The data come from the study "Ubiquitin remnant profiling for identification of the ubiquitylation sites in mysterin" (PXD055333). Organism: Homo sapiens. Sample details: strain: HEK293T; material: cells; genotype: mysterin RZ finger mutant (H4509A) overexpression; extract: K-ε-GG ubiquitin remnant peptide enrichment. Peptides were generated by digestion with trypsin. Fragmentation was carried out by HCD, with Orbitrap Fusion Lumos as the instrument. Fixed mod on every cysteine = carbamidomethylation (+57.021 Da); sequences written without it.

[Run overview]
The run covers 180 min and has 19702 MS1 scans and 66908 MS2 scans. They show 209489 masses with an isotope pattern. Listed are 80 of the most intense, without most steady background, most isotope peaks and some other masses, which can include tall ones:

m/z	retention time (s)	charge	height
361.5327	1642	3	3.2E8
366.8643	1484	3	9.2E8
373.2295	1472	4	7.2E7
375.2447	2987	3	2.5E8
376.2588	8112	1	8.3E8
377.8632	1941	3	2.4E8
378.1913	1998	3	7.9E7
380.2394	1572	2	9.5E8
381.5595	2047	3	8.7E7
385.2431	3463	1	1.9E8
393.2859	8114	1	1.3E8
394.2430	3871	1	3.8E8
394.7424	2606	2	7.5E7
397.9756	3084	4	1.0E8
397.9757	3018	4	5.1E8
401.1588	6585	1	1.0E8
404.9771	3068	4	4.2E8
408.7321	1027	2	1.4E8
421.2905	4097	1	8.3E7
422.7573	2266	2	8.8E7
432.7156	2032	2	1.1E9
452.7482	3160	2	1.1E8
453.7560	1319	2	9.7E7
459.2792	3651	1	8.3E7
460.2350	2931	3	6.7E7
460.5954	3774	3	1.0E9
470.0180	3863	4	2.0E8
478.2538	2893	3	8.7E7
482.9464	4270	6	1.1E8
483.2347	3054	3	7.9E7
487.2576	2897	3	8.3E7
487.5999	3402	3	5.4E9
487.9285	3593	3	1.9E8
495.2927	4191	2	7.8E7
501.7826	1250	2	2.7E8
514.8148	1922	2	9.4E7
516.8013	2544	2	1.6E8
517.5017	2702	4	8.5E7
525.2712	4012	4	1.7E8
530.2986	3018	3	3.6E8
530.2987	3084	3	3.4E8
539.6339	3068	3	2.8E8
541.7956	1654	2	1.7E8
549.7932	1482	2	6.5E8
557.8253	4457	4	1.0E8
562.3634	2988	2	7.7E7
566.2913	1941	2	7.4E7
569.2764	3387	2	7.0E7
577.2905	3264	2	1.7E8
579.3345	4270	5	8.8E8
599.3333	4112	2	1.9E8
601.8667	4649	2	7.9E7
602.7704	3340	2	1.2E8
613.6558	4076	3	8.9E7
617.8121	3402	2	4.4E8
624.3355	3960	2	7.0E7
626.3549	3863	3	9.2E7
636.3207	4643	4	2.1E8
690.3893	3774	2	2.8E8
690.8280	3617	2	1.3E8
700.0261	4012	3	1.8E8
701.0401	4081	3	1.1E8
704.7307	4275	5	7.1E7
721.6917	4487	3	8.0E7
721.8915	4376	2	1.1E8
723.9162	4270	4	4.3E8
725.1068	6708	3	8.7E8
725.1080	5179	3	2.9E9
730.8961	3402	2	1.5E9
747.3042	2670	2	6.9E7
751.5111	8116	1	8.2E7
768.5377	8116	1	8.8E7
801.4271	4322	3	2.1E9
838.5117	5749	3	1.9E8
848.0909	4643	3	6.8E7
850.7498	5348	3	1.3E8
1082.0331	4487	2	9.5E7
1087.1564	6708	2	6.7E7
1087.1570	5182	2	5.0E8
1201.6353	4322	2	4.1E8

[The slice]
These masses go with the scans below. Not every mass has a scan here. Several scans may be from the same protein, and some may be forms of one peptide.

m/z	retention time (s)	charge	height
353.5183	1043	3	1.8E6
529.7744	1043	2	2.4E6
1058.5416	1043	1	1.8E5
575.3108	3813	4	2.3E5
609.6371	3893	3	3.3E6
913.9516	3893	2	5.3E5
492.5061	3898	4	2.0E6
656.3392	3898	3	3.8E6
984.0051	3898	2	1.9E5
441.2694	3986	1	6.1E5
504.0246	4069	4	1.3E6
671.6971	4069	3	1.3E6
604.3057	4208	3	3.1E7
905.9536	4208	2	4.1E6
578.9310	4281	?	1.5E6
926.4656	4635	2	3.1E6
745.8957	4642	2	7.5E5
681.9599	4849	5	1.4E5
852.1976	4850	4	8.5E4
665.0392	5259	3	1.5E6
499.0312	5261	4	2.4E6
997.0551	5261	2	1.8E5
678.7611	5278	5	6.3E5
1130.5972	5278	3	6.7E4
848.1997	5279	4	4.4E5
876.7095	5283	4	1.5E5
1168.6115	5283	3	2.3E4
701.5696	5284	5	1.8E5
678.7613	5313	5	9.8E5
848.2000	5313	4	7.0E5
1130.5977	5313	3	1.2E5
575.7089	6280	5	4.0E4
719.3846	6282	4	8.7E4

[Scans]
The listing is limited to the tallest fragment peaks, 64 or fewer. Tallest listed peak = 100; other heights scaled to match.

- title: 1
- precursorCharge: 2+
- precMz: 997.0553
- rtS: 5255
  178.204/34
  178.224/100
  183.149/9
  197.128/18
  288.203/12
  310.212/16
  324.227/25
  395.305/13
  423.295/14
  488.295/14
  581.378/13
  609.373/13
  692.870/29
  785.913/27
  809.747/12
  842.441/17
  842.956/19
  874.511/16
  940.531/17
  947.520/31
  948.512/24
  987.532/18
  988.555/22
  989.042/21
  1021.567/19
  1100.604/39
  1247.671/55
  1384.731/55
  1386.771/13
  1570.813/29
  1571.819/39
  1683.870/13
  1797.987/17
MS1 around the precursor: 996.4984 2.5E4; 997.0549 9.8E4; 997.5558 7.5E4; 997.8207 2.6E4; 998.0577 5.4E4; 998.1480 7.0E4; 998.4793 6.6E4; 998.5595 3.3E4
Assigned peaks: 197.128 (b2+), 288.203 (y2+), 310.212 (b3+), 324.227 (internal PIL), 423.295 (b4+), 581.378 (a5+), 609.373 (b5+), 692.870 (y10++), 785.913 (y11++), 842.441 (y12++), 947.520 (y14++), 987.532 (y7+), 1100.604 (y8+), 1247.671 (y9+), 1384.731 (y10+), 1570.813 (y11+), 1571.819 (y11+ 13C)
Likeliest peptide: VPILWHFLQK[+114.0429]EAELR
Estimated probability: 99%
Source protein: E3 ubiquitin-protein ligase RNF213 (RNF213, Q63HN8)

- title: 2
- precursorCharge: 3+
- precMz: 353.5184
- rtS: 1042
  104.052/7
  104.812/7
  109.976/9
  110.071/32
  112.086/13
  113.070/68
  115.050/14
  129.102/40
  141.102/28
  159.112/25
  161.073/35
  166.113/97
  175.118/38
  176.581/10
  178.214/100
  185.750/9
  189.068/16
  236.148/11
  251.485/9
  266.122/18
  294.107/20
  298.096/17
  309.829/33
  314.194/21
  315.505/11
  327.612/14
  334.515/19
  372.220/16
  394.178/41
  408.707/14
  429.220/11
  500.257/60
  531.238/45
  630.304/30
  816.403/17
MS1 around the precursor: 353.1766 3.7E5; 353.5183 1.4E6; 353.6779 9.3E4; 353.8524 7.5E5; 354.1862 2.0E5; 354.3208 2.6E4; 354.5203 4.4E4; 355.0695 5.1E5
Assigned peaks: 110.071 (imm. H), 129.102 (y1-H2O+), 266.122 (y4++), 394.178 (y3+), 408.707 (y7++), 531.238 (y4+), 630.304 (y5+), 816.403 (y7+)
Likeliest peptide: K[+114.0429]SVVHCSK
Estimated probability: 98%
Source protein: E3 ubiquitin-protein ligase RNF213 (RNF213, Q63HN8)

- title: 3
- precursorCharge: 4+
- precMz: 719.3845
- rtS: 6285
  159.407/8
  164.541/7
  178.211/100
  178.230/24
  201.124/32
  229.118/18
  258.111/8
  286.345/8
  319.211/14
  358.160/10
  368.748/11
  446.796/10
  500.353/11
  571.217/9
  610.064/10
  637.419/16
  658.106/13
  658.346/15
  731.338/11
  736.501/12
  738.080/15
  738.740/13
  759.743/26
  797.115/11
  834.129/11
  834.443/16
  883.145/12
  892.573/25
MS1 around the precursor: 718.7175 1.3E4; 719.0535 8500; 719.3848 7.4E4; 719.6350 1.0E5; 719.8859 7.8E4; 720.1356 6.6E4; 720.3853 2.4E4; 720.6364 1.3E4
Assigned peaks: 201.124 (a2+), 229.118 (b2+), 319.211 (y5++), 358.160 (b3+), 368.748 (y6++), 446.796 (y8++), 500.353 (y4+), 637.419 (y5+), 797.115 (y21+++), 892.573 (y8+)
Likeliest peptide: DLEQLAK[+114.0429]M[+15.9949]LGHSADETIGVVHLVLR
Estimated probability: 90%
Source protein: E3 ubiquitin-protein ligase RNF213 (RNF213, Q63HN8)

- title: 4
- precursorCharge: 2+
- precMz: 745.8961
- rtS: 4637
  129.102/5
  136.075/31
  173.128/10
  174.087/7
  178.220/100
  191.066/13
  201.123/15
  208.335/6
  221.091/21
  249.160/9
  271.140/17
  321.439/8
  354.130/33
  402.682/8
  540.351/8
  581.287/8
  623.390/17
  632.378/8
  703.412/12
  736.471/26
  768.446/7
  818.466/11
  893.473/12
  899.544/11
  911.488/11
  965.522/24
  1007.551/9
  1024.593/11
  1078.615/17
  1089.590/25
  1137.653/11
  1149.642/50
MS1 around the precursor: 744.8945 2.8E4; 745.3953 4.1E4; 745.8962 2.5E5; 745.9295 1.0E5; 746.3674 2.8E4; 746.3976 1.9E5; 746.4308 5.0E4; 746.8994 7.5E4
Assigned peaks: 136.075 (imm. Y), 173.128 (a2+), 191.066 (y2+), 201.123 (b2+), 354.130 (y3+), 540.351 (internal AK[+114.0429]II), 581.287 (b6-NH3+), 623.390 (internal PVAK[+114.0429]I), 632.378 (internal K[+114.0429]IIY), 736.471 (internal PVAK[+114.0429]II), 893.473 (y7+), 911.488 (b8+), 1007.551 (b9-NH3+), 1089.590 (y9+), 1137.653 (b10+)
Likeliest peptide: ISSNPVAK[+114.0429]IIYGD
Estimated probability: 99%
Source protein: E3 ubiquitin-protein ligase RNF213 (RNF213, Q63HN8)

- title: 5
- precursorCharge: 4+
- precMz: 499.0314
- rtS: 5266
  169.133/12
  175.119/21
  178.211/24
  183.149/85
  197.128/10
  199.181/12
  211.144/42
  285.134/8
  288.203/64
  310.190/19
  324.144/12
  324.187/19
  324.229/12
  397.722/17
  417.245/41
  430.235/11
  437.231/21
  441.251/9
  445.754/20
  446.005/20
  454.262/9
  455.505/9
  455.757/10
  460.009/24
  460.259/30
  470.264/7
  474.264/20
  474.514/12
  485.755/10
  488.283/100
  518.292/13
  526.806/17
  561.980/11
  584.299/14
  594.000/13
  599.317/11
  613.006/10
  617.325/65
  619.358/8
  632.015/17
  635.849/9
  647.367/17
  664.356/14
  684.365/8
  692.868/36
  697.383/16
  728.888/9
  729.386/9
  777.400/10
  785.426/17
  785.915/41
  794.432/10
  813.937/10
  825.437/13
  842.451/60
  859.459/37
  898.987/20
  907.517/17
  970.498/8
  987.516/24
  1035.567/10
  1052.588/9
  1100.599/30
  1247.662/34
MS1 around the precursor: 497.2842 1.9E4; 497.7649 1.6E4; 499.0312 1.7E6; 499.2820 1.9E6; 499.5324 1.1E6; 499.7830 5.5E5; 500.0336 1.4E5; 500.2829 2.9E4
The same neutral mass as scan 1, at another charge and at about the same time. Shared peaks include that scan's b2+, y2+, y7+, y8+, y9+, y10++, y11++ and y12++.
Assigned peaks: 169.133 (a2+), 175.119 (y1+), 183.149 (internal PI-CO), 197.128 (b2+), 211.144 (internal PI), 285.134 (internal HF), 288.203 (y2+), 324.144 (internal WH), 324.229 (internal PIL), 417.245 (y3+), 430.235 (y6++), 437.231 (internal LWH), 474.264 (y14++++), 474.514 (y14++++ 13C), 485.755 (y7-NH3++), 488.283 (y4+), 584.299 (internal LWHF), 599.317 (y5-H2O+), 617.325 (y5+), 632.015 (y14+++), 647.367 (internal PILWH), 692.868 (y10++), 777.400 (y11-NH3++), 785.915 (y11++), 794.432 (internal PILWHF), 842.451 (y12++), 859.459 (y6+), 898.987 (y13++), 970.498 (y7-NH3+), 987.516 (y7+), 1100.599 (y8+), 1247.662 (y9+)
Likeliest peptide: VPILWHFLQK[+114.0429]EAELR
Estimated probability: 99%
Source protein: E3 ubiquitin-protein ligase RNF213 (RNF213, Q63HN8)

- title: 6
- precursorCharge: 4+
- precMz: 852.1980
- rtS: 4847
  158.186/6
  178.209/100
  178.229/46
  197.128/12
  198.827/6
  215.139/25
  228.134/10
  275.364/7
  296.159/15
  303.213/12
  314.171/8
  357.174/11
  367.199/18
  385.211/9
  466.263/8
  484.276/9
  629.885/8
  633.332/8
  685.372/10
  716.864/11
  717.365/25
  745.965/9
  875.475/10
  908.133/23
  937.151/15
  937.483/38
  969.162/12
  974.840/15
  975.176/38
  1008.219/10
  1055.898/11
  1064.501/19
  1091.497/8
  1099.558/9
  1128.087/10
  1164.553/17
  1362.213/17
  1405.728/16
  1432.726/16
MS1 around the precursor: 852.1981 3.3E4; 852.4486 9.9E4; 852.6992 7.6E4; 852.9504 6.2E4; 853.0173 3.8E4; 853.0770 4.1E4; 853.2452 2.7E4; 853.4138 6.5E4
Assigned peaks: 215.139 (a2+), 296.159 (b3-H2O+), 303.213 (y2+), 314.171 (b3+), 367.199 (b4-H2O+), 385.211 (b4+), 466.263 (b5-H2O+), 484.276 (b5+), 633.332 (y5+), 716.864 (y12++), 908.133 (y22+++), 937.151 (y23+++), 937.483 (y23+++ 13C), 974.840 (y24+++), 975.176 (y24+++ 13C), 1432.726 (y12+)
Likeliest peptide: EIAAVISPELEHLDK[+114.0429]TLPTM[+15.9949]NNLISQDKR
Estimated probability: 90%
Source protein: E3 ubiquitin-protein ligase RNF213 (RNF213, Q63HN8)

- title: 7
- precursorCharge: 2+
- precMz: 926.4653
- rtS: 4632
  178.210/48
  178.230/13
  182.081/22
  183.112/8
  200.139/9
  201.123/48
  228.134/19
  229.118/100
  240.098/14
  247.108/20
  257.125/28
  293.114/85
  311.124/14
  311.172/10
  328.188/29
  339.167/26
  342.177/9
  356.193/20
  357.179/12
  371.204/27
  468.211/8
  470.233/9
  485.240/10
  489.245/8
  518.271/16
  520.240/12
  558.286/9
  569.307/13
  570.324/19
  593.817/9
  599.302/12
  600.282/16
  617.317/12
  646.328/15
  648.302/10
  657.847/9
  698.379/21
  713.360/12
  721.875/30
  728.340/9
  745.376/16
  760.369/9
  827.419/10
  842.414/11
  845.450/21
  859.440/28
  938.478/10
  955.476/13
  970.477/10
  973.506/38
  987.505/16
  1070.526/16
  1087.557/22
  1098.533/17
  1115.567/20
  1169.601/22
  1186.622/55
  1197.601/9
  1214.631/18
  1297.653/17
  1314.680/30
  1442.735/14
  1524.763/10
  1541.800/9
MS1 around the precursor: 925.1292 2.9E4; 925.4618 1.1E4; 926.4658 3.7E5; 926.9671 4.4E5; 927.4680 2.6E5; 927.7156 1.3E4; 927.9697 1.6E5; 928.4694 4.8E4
Assigned peaks: 182.081 (y1+), 200.139 (internal VQ-CO), 201.123 (a2+), 228.134 (internal VQ), 229.118 (b2+), 257.125 (internal QQ), 293.114 (y2-H2O+), 311.124 (y2+), 328.188 (b3+), 339.167 (internal QVE-H2O), 342.177 (internal QNV), 356.193 (internal VQQ), 357.179 (internal QVE), 371.204 (internal K[+114.0429]Q), 470.233 (internal QNVQ), 489.245 (internal FQNV), 518.271 (internal K[+114.0429]QF), 520.240 (y4-H2O+), 570.324 (b4+), 593.817 (b9++), 646.328 (internal K[+114.0429]QFQ), 648.302 (y5-H2O+), 657.847 (b10++), 698.379 (b5+), 713.360 (b11-NH3++), 721.875 (b11++), 827.419 (b13-NH3++), 845.450 (b6+), 973.506 (b7+), 1070.526 (b8-NH3+), 1087.557 (b8+), 1169.601 (b9-NH3+), 1186.622 (b9+), 1297.653 (b10-NH3+), 1314.680 (b10+), 1442.735 (b11+), 1524.763 (y11+), 1541.800 (b12+)
Likeliest peptide: DLVK[+114.0429]QFQNVQQVEY
Estimated probability: 99%
Source protein: E3 ubiquitin-protein ligase RNF213 (RNF213, Q63HN8)

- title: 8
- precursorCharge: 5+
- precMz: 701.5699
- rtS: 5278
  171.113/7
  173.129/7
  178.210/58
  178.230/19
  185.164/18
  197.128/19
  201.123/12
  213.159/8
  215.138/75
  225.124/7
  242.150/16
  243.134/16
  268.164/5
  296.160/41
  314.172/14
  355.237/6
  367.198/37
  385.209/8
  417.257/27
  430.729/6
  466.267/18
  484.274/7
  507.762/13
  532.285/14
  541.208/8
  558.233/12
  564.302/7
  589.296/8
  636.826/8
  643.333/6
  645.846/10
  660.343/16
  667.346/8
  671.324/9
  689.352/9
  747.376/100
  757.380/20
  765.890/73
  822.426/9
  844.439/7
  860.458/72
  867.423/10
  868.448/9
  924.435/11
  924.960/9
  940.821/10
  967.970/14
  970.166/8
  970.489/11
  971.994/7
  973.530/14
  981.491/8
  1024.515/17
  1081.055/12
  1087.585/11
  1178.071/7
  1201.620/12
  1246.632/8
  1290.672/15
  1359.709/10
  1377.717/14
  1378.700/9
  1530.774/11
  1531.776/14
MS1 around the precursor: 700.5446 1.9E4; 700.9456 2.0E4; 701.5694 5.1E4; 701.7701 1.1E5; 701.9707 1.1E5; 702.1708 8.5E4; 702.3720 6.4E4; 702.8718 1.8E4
Against scan 6, this peptide measures about 98.05 Da heavier. Shared peaks include scan 6's b3+, b4+ and b5+. Moved by the same mass, divided by the ion's charge: that scan's y12+ to 1530.774, y12++ to 765.890, y22+++ to 940.821.
Assigned peaks: 171.113 (internal AV), 173.129 (internal IS-CO), 185.164 (internal VI-CO), 201.123 (internal IS), 213.159 (internal VI), 215.138 (a2+), 225.124 (b2-H2O+), 242.150 (internal AAV), 243.134 (b2+), 296.160 (b3-H2O+), 314.172 (b3+), 355.237 (internal IAAV), 367.198 (b4-H2O+), 385.209 (b4+), 417.257 (y2+), 430.729 (y6++), 466.267 (b5-H2O+), 484.274 (b5+), 532.285 (y3+), 558.233 (internal PTMNN), 660.343 (y4+), 747.376 (y5+), 757.380 (y12-NH3++), 765.890 (y12++), 822.426 (y13++), 844.439 (b22+++), 860.458 (y6+), 940.821 (y22+++), 1087.585 (y8+), 1201.620 (y9+), 1530.774 (y12+), 1531.776 (y12+ 13C)
Likeliest peptide: EIAAVISPELEHLDK[+114.0429]TLPTMNNLISQDK[+114.0429]R
Estimated probability: 85%
Source protein: E3 ubiquitin-protein ligase RNF213 (RNF213, Q63HN8)

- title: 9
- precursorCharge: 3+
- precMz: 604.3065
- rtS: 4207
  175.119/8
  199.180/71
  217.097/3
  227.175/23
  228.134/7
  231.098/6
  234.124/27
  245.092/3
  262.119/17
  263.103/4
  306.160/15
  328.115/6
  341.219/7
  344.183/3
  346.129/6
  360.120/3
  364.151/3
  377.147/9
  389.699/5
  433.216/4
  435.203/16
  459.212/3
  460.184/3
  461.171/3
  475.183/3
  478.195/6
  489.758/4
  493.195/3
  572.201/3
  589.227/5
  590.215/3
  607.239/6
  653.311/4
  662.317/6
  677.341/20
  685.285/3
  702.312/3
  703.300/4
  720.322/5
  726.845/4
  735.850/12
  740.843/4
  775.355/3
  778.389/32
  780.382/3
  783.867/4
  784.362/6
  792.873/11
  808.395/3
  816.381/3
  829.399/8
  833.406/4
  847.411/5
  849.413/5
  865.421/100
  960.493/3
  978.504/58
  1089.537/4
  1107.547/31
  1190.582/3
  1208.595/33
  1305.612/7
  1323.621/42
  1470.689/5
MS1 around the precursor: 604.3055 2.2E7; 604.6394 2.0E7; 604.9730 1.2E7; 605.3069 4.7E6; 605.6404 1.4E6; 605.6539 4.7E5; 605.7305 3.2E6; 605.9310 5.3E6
Assigned peaks: 175.119 (y1+), 199.180 (a2+), 227.175 (b2+), 228.134 (internal LN), 231.098 (internal TE), 234.124 (internal NF-CO), 262.119 (internal NF), 263.103 (internal FD), 306.160 (y2+), 341.219 (b3+), 344.183 (internal TEL), 364.151 (internal FDT), 377.147 (internal NFD), 389.699 (y5++), 433.216 (y6++), 435.203 (y3+), 459.212 (internal DTEL), 478.195 (internal NFDT), 489.758 (y7++), 493.195 (internal FDTE), 653.311 (y10-H2O++), 662.317 (y10++), 677.341 (y4+), 726.845 (y11-H2O++), 735.850 (y11++), 778.389 (y5+), 783.867 (y12-H2O++), 784.362 (y12-NH3++), 792.873 (y12++), 816.381 (b7-NH3+), 833.406 (b7+), 847.411 (y6-H2O+), 849.413 (y13++), 865.421 (y6+), 960.493 (y7-H2O+), 978.504 (y7+), 1089.537 (y8-H2O+), 1107.547 (y8+), 1190.582 (y9-H2O+), 1208.595 (y9+), 1305.612 (y10-H2O+), 1323.621 (y10+), 1470.689 (y11+)
Likeliest peptide: LLNFDTELSTK[+114.0429]EMR
Estimated probability: 99%
Source protein: E3 ubiquitin-protein ligase RNF213 (RNF213, Q63HN8)

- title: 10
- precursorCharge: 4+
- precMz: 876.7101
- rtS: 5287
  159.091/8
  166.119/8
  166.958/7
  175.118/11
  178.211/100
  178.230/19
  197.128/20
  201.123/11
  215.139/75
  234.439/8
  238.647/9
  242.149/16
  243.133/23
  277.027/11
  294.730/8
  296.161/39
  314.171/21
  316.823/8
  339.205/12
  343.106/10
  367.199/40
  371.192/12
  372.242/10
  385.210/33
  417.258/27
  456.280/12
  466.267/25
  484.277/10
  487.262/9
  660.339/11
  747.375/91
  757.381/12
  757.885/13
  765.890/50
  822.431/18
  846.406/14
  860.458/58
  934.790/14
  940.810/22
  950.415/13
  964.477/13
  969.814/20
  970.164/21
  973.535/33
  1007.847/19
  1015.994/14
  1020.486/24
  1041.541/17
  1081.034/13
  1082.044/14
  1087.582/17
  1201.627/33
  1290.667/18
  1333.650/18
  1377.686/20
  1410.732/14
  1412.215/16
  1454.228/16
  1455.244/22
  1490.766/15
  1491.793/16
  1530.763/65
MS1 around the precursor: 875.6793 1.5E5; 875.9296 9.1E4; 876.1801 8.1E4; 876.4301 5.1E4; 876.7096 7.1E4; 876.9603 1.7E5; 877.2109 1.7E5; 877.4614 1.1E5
Same neutral mass as scan 8, at another charge and at about the same time. The peaks in common include scan 8's y5+, y6+, y8+, y9+, y12+, y12++, y13++ and y22+++.
Assigned peaks: 175.118 (y1+), 201.123 (internal IS), 215.139 (a2+), 242.149 (internal AAV), 243.133 (b2+), 296.161 (b3-H2O+), 314.171 (b3+), 367.199 (b4-H2O+), 385.210 (b4+), 417.258 (y2+), 456.280 (a5+), 466.267 (b5-H2O+), 484.277 (b5+), 660.339 (y4+), 747.375 (y5+), 757.381 (y12-NH3++), 757.885 (y12-NH3++ 13C), 765.890 (y12++), 822.431 (y13++), 860.458 (y6+), 940.810 (y22+++), 969.814 (y23+++), 973.535 (y7+), 1087.582 (y8+), 1201.627 (y9+), 1410.732 (y22++), 1454.228 (y23++), 1530.763 (y12+)
Likeliest peptide: EIAAVISPELEHLDK[+114.0429]TLPTMNNLISQDK[+114.0429]R
Estimated probability: 80%
Source protein: E3 ubiquitin-protein ligase RNF213 (RNF213, Q63HN8), if the peptide is right

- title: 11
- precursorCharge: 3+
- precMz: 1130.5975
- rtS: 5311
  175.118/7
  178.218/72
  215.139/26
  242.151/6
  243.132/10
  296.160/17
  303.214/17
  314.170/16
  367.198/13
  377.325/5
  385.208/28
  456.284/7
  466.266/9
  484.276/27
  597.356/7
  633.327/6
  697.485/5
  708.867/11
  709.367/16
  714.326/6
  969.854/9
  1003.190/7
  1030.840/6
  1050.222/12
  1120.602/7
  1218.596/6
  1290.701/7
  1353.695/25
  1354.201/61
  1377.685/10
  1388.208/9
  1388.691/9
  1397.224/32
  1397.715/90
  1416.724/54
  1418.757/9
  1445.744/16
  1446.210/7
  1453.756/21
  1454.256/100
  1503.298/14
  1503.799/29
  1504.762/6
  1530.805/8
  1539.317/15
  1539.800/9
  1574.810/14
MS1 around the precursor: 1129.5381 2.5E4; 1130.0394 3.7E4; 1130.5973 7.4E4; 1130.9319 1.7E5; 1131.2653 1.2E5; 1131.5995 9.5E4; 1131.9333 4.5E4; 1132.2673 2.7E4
Relative to scan 8, the neutral mass is about 114.04 Da lighter. Shared peaks include that scan's b2+, b3+, b4+ and b5+. Moved by the same mass, divided by the ion's charge: scan 8's y2+ to 303.214, y5+ to 633.327, y12+ to 1416.724, y12++ to 708.867.
Assigned peaks: 175.118 (y1+), 215.139 (a2+), 242.151 (internal AAV), 243.132 (b2+), 296.160 (b3-H2O+), 303.214 (y2+), 314.170 (b3+), 367.198 (b4-H2O+), 385.208 (b4+), 456.284 (a5+), 466.266 (b5-H2O+), 484.276 (b5+), 597.356 (b6+), 633.327 (y5+), 708.867 (y12++), 709.367 (y12++ 13C), 1353.695 (y22++), 1354.201 (y22++ 13C), 1388.208 (y23-H2O++), 1388.691 (y23-NH3++), 1397.224 (y23++), 1397.715 (y23++ 13C), 1416.724 (y12+), 1453.756 (y24++), 1503.298 (y25++), 1503.799 (y25++ 13C)
Likeliest peptide: EIAAVISPELEHLDK[+114.0429]TLPTMNNLISQDKR
Estimated probability: 90%
Source protein: E3 ubiquitin-protein ligase RNF213 (RNF213, Q63HN8)

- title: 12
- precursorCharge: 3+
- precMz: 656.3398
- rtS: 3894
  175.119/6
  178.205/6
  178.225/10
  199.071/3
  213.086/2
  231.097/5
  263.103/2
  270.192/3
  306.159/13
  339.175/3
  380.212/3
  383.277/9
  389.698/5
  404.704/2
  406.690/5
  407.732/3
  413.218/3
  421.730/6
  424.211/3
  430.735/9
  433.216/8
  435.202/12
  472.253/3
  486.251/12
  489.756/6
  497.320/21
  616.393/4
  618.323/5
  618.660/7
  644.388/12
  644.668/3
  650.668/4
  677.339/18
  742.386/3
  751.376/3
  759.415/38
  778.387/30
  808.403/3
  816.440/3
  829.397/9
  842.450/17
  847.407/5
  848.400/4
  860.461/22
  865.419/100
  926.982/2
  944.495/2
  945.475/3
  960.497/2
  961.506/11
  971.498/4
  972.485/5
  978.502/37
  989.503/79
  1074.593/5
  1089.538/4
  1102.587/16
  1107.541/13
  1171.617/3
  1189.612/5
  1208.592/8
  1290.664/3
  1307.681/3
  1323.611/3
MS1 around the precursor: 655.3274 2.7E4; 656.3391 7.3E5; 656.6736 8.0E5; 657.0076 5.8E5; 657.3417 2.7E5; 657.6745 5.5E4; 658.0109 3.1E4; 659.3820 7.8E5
Against scan 9, this peptide measures about 156.10 Da heavier. Shared peaks include that scan's y5++, y6+, y6++, y7+, y7++, y8+, y9+ and y10+. Moved by the same mass: that scan's b2+ to 383.277 (b3+ here), b3+ to 497.320 (b4+ here), b7+ to 989.503 (b8+ here).
Assigned peaks: 175.119 (y1+), 213.086 (internal TE-H2O), 231.097 (internal TE), 263.103 (internal FD), 270.192 (b2+), 306.159 (y2+), 339.175 (y4++), 380.212 (b6++), 383.277 (b3+), 389.698 (y5++), 421.730 (b7-H2O++), 424.211 (y6-H2O++), 430.735 (b7++), 433.216 (y6++), 435.202 (y3+), 486.251 (b8-H2O++), 489.756 (y7++), 497.320 (b4+), 616.393 (a5+), 644.388 (b5+), 650.668 (prec-NH3+++), 677.339 (y4+), 742.386 (b6-NH3+), 759.415 (b6+), 778.387 (y5+), 842.450 (b7-H2O+), 847.407 (y6-H2O+), 848.400 (y6-NH3+), 860.461 (b7+), 865.419 (y6+), 960.497 (y7-H2O+), 961.506 (a8+), 971.498 (b8-H2O+), 972.485 (b8-NH3+), 978.502 (y7+), 989.503 (b8+), 1074.593 (a9+), 1089.538 (y8-H2O+), 1102.587 (b9+), 1107.541 (y8+), 1171.617 (b10-H2O+), 1189.612 (b10+), 1208.592 (y9+), 1290.664 (b11+), 1323.611 (y10+)
Likeliest peptide: RLLNFDTELSTK[+114.0429]EMR
Estimated probability: 99%
Source protein: E3 ubiquitin-protein ligase RNF213 (RNF213, Q63HN8)

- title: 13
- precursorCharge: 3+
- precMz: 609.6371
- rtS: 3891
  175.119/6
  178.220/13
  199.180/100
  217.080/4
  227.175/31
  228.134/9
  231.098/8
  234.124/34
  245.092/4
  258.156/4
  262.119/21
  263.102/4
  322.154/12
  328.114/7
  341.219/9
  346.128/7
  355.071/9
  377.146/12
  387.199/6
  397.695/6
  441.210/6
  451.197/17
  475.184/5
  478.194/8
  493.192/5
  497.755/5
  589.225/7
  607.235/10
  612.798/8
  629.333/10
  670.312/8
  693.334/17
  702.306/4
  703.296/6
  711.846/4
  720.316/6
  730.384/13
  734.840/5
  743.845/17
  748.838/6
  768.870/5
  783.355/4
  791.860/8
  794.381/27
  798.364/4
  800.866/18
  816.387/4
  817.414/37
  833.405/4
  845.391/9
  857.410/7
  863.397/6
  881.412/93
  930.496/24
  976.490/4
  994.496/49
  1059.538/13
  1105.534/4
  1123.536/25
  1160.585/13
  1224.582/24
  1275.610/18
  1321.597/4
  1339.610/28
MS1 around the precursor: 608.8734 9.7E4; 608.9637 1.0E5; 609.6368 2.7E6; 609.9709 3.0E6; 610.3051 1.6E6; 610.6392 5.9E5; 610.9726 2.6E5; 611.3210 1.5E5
Against scan 9, this peptide measures about 15.99 Da heavier. Shared peaks include scan 9's b2+, b3+, b7+ and y1+. Shifted by that mass, divided by the ion's charge: scan 9's y2+ to 322.154, y3+ to 451.197, y4+ to 693.334, y5+ to 794.381, y5++ to 397.695.
Assigned peaks: 175.119 (y1+), 199.180 (a2+), 217.080 (internal DT), 227.175 (b2+), 228.134 (internal LN), 231.098 (internal TE), 234.124 (internal NF-CO), 258.156 (y2-CH4SO+), 262.119 (internal NF), 263.102 (internal FD), 322.154 (y2+), 341.219 (b3+), 377.146 (internal NFD), 387.199 (y3-CH4SO+), 397.695 (y5++), 441.210 (y6++), 451.197 (y3+), 478.194 (internal NFDT), 493.192 (internal FDTE), 497.755 (y7++), 612.798 (y9++), 629.333 (y4-CH4SO+), 670.312 (y10++), 693.334 (y4+), 711.846 (y11-CH4SO++), 730.384 (y5-CH4SO+), 734.840 (y11-H2O++), 743.845 (y11++), 768.870 (y12-CH4SO++), 791.860 (y12-H2O++), 794.381 (y5+), 800.866 (y12++), 817.414 (y6-CH4SO+), 833.405 (b7+), 857.410 (y13++), 863.397 (y6-H2O+), 881.412 (y6+), 930.496 (y7-CH4SO+), 976.490 (y7-H2O+), 994.496 (y7+), 1059.538 (y8-CH4SO+), 1105.534 (y8-H2O+), 1123.536 (y8+), 1160.585 (y9-CH4SO+), 1224.582 (y9+), 1275.610 (y10-CH4SO+), 1321.597 (y10-H2O+), 1339.610 (y10+)
Likeliest peptide: LLNFDTELSTK[+114.0429]EM[+15.9949]R
Estimated probability: 99%
Source protein: E3 ubiquitin-protein ligase RNF213 (RNF213, Q63HN8)

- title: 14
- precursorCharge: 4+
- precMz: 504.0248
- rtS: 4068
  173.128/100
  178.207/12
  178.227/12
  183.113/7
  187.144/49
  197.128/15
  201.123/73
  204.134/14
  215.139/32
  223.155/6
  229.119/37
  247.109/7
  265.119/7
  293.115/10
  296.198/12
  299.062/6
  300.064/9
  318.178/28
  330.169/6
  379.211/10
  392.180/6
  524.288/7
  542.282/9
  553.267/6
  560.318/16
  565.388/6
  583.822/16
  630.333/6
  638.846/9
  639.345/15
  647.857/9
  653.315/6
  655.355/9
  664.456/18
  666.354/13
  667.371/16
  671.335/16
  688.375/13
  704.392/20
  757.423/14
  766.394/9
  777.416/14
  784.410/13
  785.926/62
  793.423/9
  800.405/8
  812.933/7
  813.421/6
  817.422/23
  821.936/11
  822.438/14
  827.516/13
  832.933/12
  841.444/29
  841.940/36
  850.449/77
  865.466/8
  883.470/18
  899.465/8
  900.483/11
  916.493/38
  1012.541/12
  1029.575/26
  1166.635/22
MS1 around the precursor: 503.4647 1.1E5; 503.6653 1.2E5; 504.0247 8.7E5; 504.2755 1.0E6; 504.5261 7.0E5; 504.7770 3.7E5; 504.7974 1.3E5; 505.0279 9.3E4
Assigned peaks: 173.128 (internal TV-CO), 183.113 (internal TV-H2O), 187.144 (a2+), 197.128 (b2-H2O+), 201.123 (internal TV), 204.134 (y2+), 215.139 (b2+), 229.119 (internal VE), 265.119 (internal EY-CO), 293.115 (internal EY), 296.198 (b3-H2O+), 318.178 (y3+), 330.169 (internal TVE), 379.211 (internal LQH), 524.288 (y12+++), 560.318 (y4+), 583.822 (y9++), 638.846 (y10-H2O++), 639.345 (y10-NH3++), 647.857 (y10++), 688.375 (y5+), 704.392 (y11++), 777.416 (y12-NH3++), 785.926 (y12++), 800.405 (y6-NH3+), 817.422 (y6+), 841.444 (y13-H2O++), 841.940 (y13-NH3++), 850.449 (y13++), 899.465 (y7-NH3+), 916.493 (y7+), 1012.541 (y8-NH3+), 1029.575 (y8+), 1166.635 (y9+)
Likeliest peptide: ITVEYLQHIVEQK[+114.0429]NGK
Estimated probability: 99%
Source protein: E3 ubiquitin-protein ligase RNF213 (RNF213, Q63HN8)

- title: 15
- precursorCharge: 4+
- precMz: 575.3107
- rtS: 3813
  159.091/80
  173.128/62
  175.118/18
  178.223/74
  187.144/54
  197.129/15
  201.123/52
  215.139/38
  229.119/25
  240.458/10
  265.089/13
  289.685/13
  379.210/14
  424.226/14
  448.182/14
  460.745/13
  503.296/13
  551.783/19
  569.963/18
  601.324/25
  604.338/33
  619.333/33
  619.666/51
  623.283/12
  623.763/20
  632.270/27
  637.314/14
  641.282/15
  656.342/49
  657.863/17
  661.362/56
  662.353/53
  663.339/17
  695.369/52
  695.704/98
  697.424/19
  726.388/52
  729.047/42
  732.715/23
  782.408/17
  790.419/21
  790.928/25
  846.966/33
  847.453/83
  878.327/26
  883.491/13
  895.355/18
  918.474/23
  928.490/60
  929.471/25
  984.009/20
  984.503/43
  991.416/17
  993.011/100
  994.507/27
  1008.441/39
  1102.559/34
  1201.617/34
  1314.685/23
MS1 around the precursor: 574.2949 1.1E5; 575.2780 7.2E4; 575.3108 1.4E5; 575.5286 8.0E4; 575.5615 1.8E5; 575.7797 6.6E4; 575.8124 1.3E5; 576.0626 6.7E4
Compared with scan 14, this peptide measures about 285.14 Da heavier. The peaks in common include scan 14's b2+. Moved by the same mass, divided by the ion's charge: scan 14's y6+ to 1102.559 (y8+ here), y7+ to 1201.617 (y9+ here), y9++ to 726.388 (y11++ here), y10++ to 790.419 (y12++ here), y11++ to 846.966 (y13++ here).
Assigned peaks: 173.128 (internal TV-CO), 175.118 (y1+), 187.144 (a2+), 197.129 (b2-H2O+), 201.123 (internal TV), 215.139 (b2+), 229.119 (internal VE), 379.210 (internal LQH), 551.783 (y8++), 601.324 (y9++), 619.333 (y14+++), 619.666 (y14+++ 13C), 657.863 (y10++), 662.353 (y15+++), 695.369 (y16+++), 695.704 (y16+++ 13C), 726.388 (y11++), 729.047 (y17+++), 790.419 (y12++), 790.928 (y12++ 13C), 846.966 (y13++), 847.453 (b7+), 928.490 (y14++), 984.009 (y15-H2O++), 984.503 (b8+), 993.011 (y15++), 1102.559 (y8+), 1201.617 (y9+)
Likeliest peptide: ITVEYLQHIVEQKNGK[+114.0429]ER
Estimated probability: 65%
Alternative assignments: ITVEYLQHIVEQK[+114.0429]NGKER, probability 30%
Source protein: E3 ubiquitin-protein ligase RNF213 (RNF213, Q63HN8)

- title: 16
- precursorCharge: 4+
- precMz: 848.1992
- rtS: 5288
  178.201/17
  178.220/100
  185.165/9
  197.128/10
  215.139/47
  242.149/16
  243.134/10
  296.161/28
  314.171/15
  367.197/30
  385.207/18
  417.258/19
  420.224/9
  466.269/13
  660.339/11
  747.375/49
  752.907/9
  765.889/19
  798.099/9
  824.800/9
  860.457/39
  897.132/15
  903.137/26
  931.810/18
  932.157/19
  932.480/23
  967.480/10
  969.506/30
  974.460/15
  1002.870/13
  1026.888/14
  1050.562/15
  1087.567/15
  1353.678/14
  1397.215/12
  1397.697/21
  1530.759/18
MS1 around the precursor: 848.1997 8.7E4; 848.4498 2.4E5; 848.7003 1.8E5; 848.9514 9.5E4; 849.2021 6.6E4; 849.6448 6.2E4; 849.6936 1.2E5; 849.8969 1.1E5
The same neutral mass as scan 11, in a different charge state and at about the same time. A modification may sit on another residue here, which would move the fragments between the two sites. Shared peaks include scan 11's b2+, b3+, b4+ and y23++.
Assigned peaks: 215.139 (a2+), 242.149 (internal AAV), 243.134 (b2+), 296.161 (b3-H2O+), 314.171 (b3+), 367.197 (b4-H2O+), 385.207 (b4+), 417.258 (y2+), 466.269 (b5-H2O+), 660.339 (y4+), 747.375 (y5+), 765.889 (y12++), 860.457 (y6+), 931.810 (y23+++), 969.506 (y24+++), 1397.215 (y23++), 1530.759 (y12+)
Likeliest peptide: EIAAVISPELEHLDKTLPTMNNLISQDK[+114.0429]R
Estimated probability: 90%
Source protein: E3 ubiquitin-protein ligase RNF213 (RNF213, Q63HN8)

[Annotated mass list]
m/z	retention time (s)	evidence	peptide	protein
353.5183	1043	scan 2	K[+114.0429]SVVHCSK	RNF213
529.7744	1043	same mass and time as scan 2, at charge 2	K[+114.0429]SVVHCSK	RNF213
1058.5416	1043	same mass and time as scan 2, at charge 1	K[+114.0429]SVVHCSK	RNF213
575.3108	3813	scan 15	ITVEYLQHIVEQKNGK[+114.0429]ER (site uncertain)	RNF213
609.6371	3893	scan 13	LLNFDTELSTK[+114.0429]EM[+15.9949]R	RNF213
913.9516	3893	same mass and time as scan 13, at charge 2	LLNFDTELSTK[+114.0429]EM[+15.9949]R	RNF213
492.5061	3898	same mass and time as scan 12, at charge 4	RLLNFDTELSTK[+114.0429]EMR	RNF213
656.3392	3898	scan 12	RLLNFDTELSTK[+114.0429]EMR	RNF213
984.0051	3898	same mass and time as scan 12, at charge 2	RLLNFDTELSTK[+114.0429]EMR	RNF213
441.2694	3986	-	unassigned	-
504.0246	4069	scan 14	ITVEYLQHIVEQK[+114.0429]NGK	RNF213
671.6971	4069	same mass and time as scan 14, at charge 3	ITVEYLQHIVEQK[+114.0429]NGK	RNF213
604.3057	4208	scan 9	LLNFDTELSTK[+114.0429]EMR	RNF213
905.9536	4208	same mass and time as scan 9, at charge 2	LLNFDTELSTK[+114.0429]EMR	RNF213
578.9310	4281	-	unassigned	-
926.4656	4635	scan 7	DLVK[+114.0429]QFQNVQQVEY	RNF213
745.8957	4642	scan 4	ISSNPVAK[+114.0429]IIYGD	RNF213
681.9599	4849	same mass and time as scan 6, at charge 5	EIAAVISPELEHLDK[+114.0429]TLPTM[+15.9949]NNLISQDKR	RNF213
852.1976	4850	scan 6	EIAAVISPELEHLDK[+114.0429]TLPTM[+15.9949]NNLISQDKR	RNF213
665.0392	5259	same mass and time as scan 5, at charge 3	VPILWHFLQK[+114.0429]EAELR	RNF213
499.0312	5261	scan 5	VPILWHFLQK[+114.0429]EAELR	RNF213
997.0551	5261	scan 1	VPILWHFLQK[+114.0429]EAELR	RNF213
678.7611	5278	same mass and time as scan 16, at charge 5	EIAAVISPELEHLDKTLPTMNNLISQDK[+114.0429]R	RNF213
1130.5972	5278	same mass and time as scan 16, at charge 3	EIAAVISPELEHLDKTLPTMNNLISQDK[+114.0429]R	RNF213
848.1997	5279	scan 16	EIAAVISPELEHLDKTLPTMNNLISQDK[+114.0429]R	RNF213
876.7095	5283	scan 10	EIAAVISPELEHLDK[+114.0429]TLPTMNNLISQDK[+114.0429]R (uncertain)	RNF213, if the peptide is right
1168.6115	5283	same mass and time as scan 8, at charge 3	EIAAVISPELEHLDK[+114.0429]TLPTMNNLISQDK[+114.0429]R	RNF213
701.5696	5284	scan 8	EIAAVISPELEHLDK[+114.0429]TLPTMNNLISQDK[+114.0429]R	RNF213
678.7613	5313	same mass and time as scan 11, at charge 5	EIAAVISPELEHLDK[+114.0429]TLPTMNNLISQDKR	RNF213
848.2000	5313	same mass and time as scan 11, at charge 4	EIAAVISPELEHLDK[+114.0429]TLPTMNNLISQDKR	RNF213
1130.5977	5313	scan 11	EIAAVISPELEHLDK[+114.0429]TLPTMNNLISQDKR	RNF213
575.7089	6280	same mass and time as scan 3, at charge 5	DLEQLAK[+114.0429]M[+15.9949]LGHSADETIGVVHLVLR	RNF213
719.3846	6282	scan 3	DLEQLAK[+114.0429]M[+15.9949]LGHSADETIGVVHLVLR	RNF213

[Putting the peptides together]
- Scans 1, 2, 3, 4, 5, 6, 7, 8, 9, 11, 12, 13, 14, 15 and 16: 10 peptides of E3 ubiquitin-protein ligase RNF213 (RNF213, Q63HN8). These scans cover residues 4623-4647, 4660-4674, 4680-4721, 4732-4739, 4747-4779 and 4793-4806 of its 5207 residues. Scan 10 may belong here too.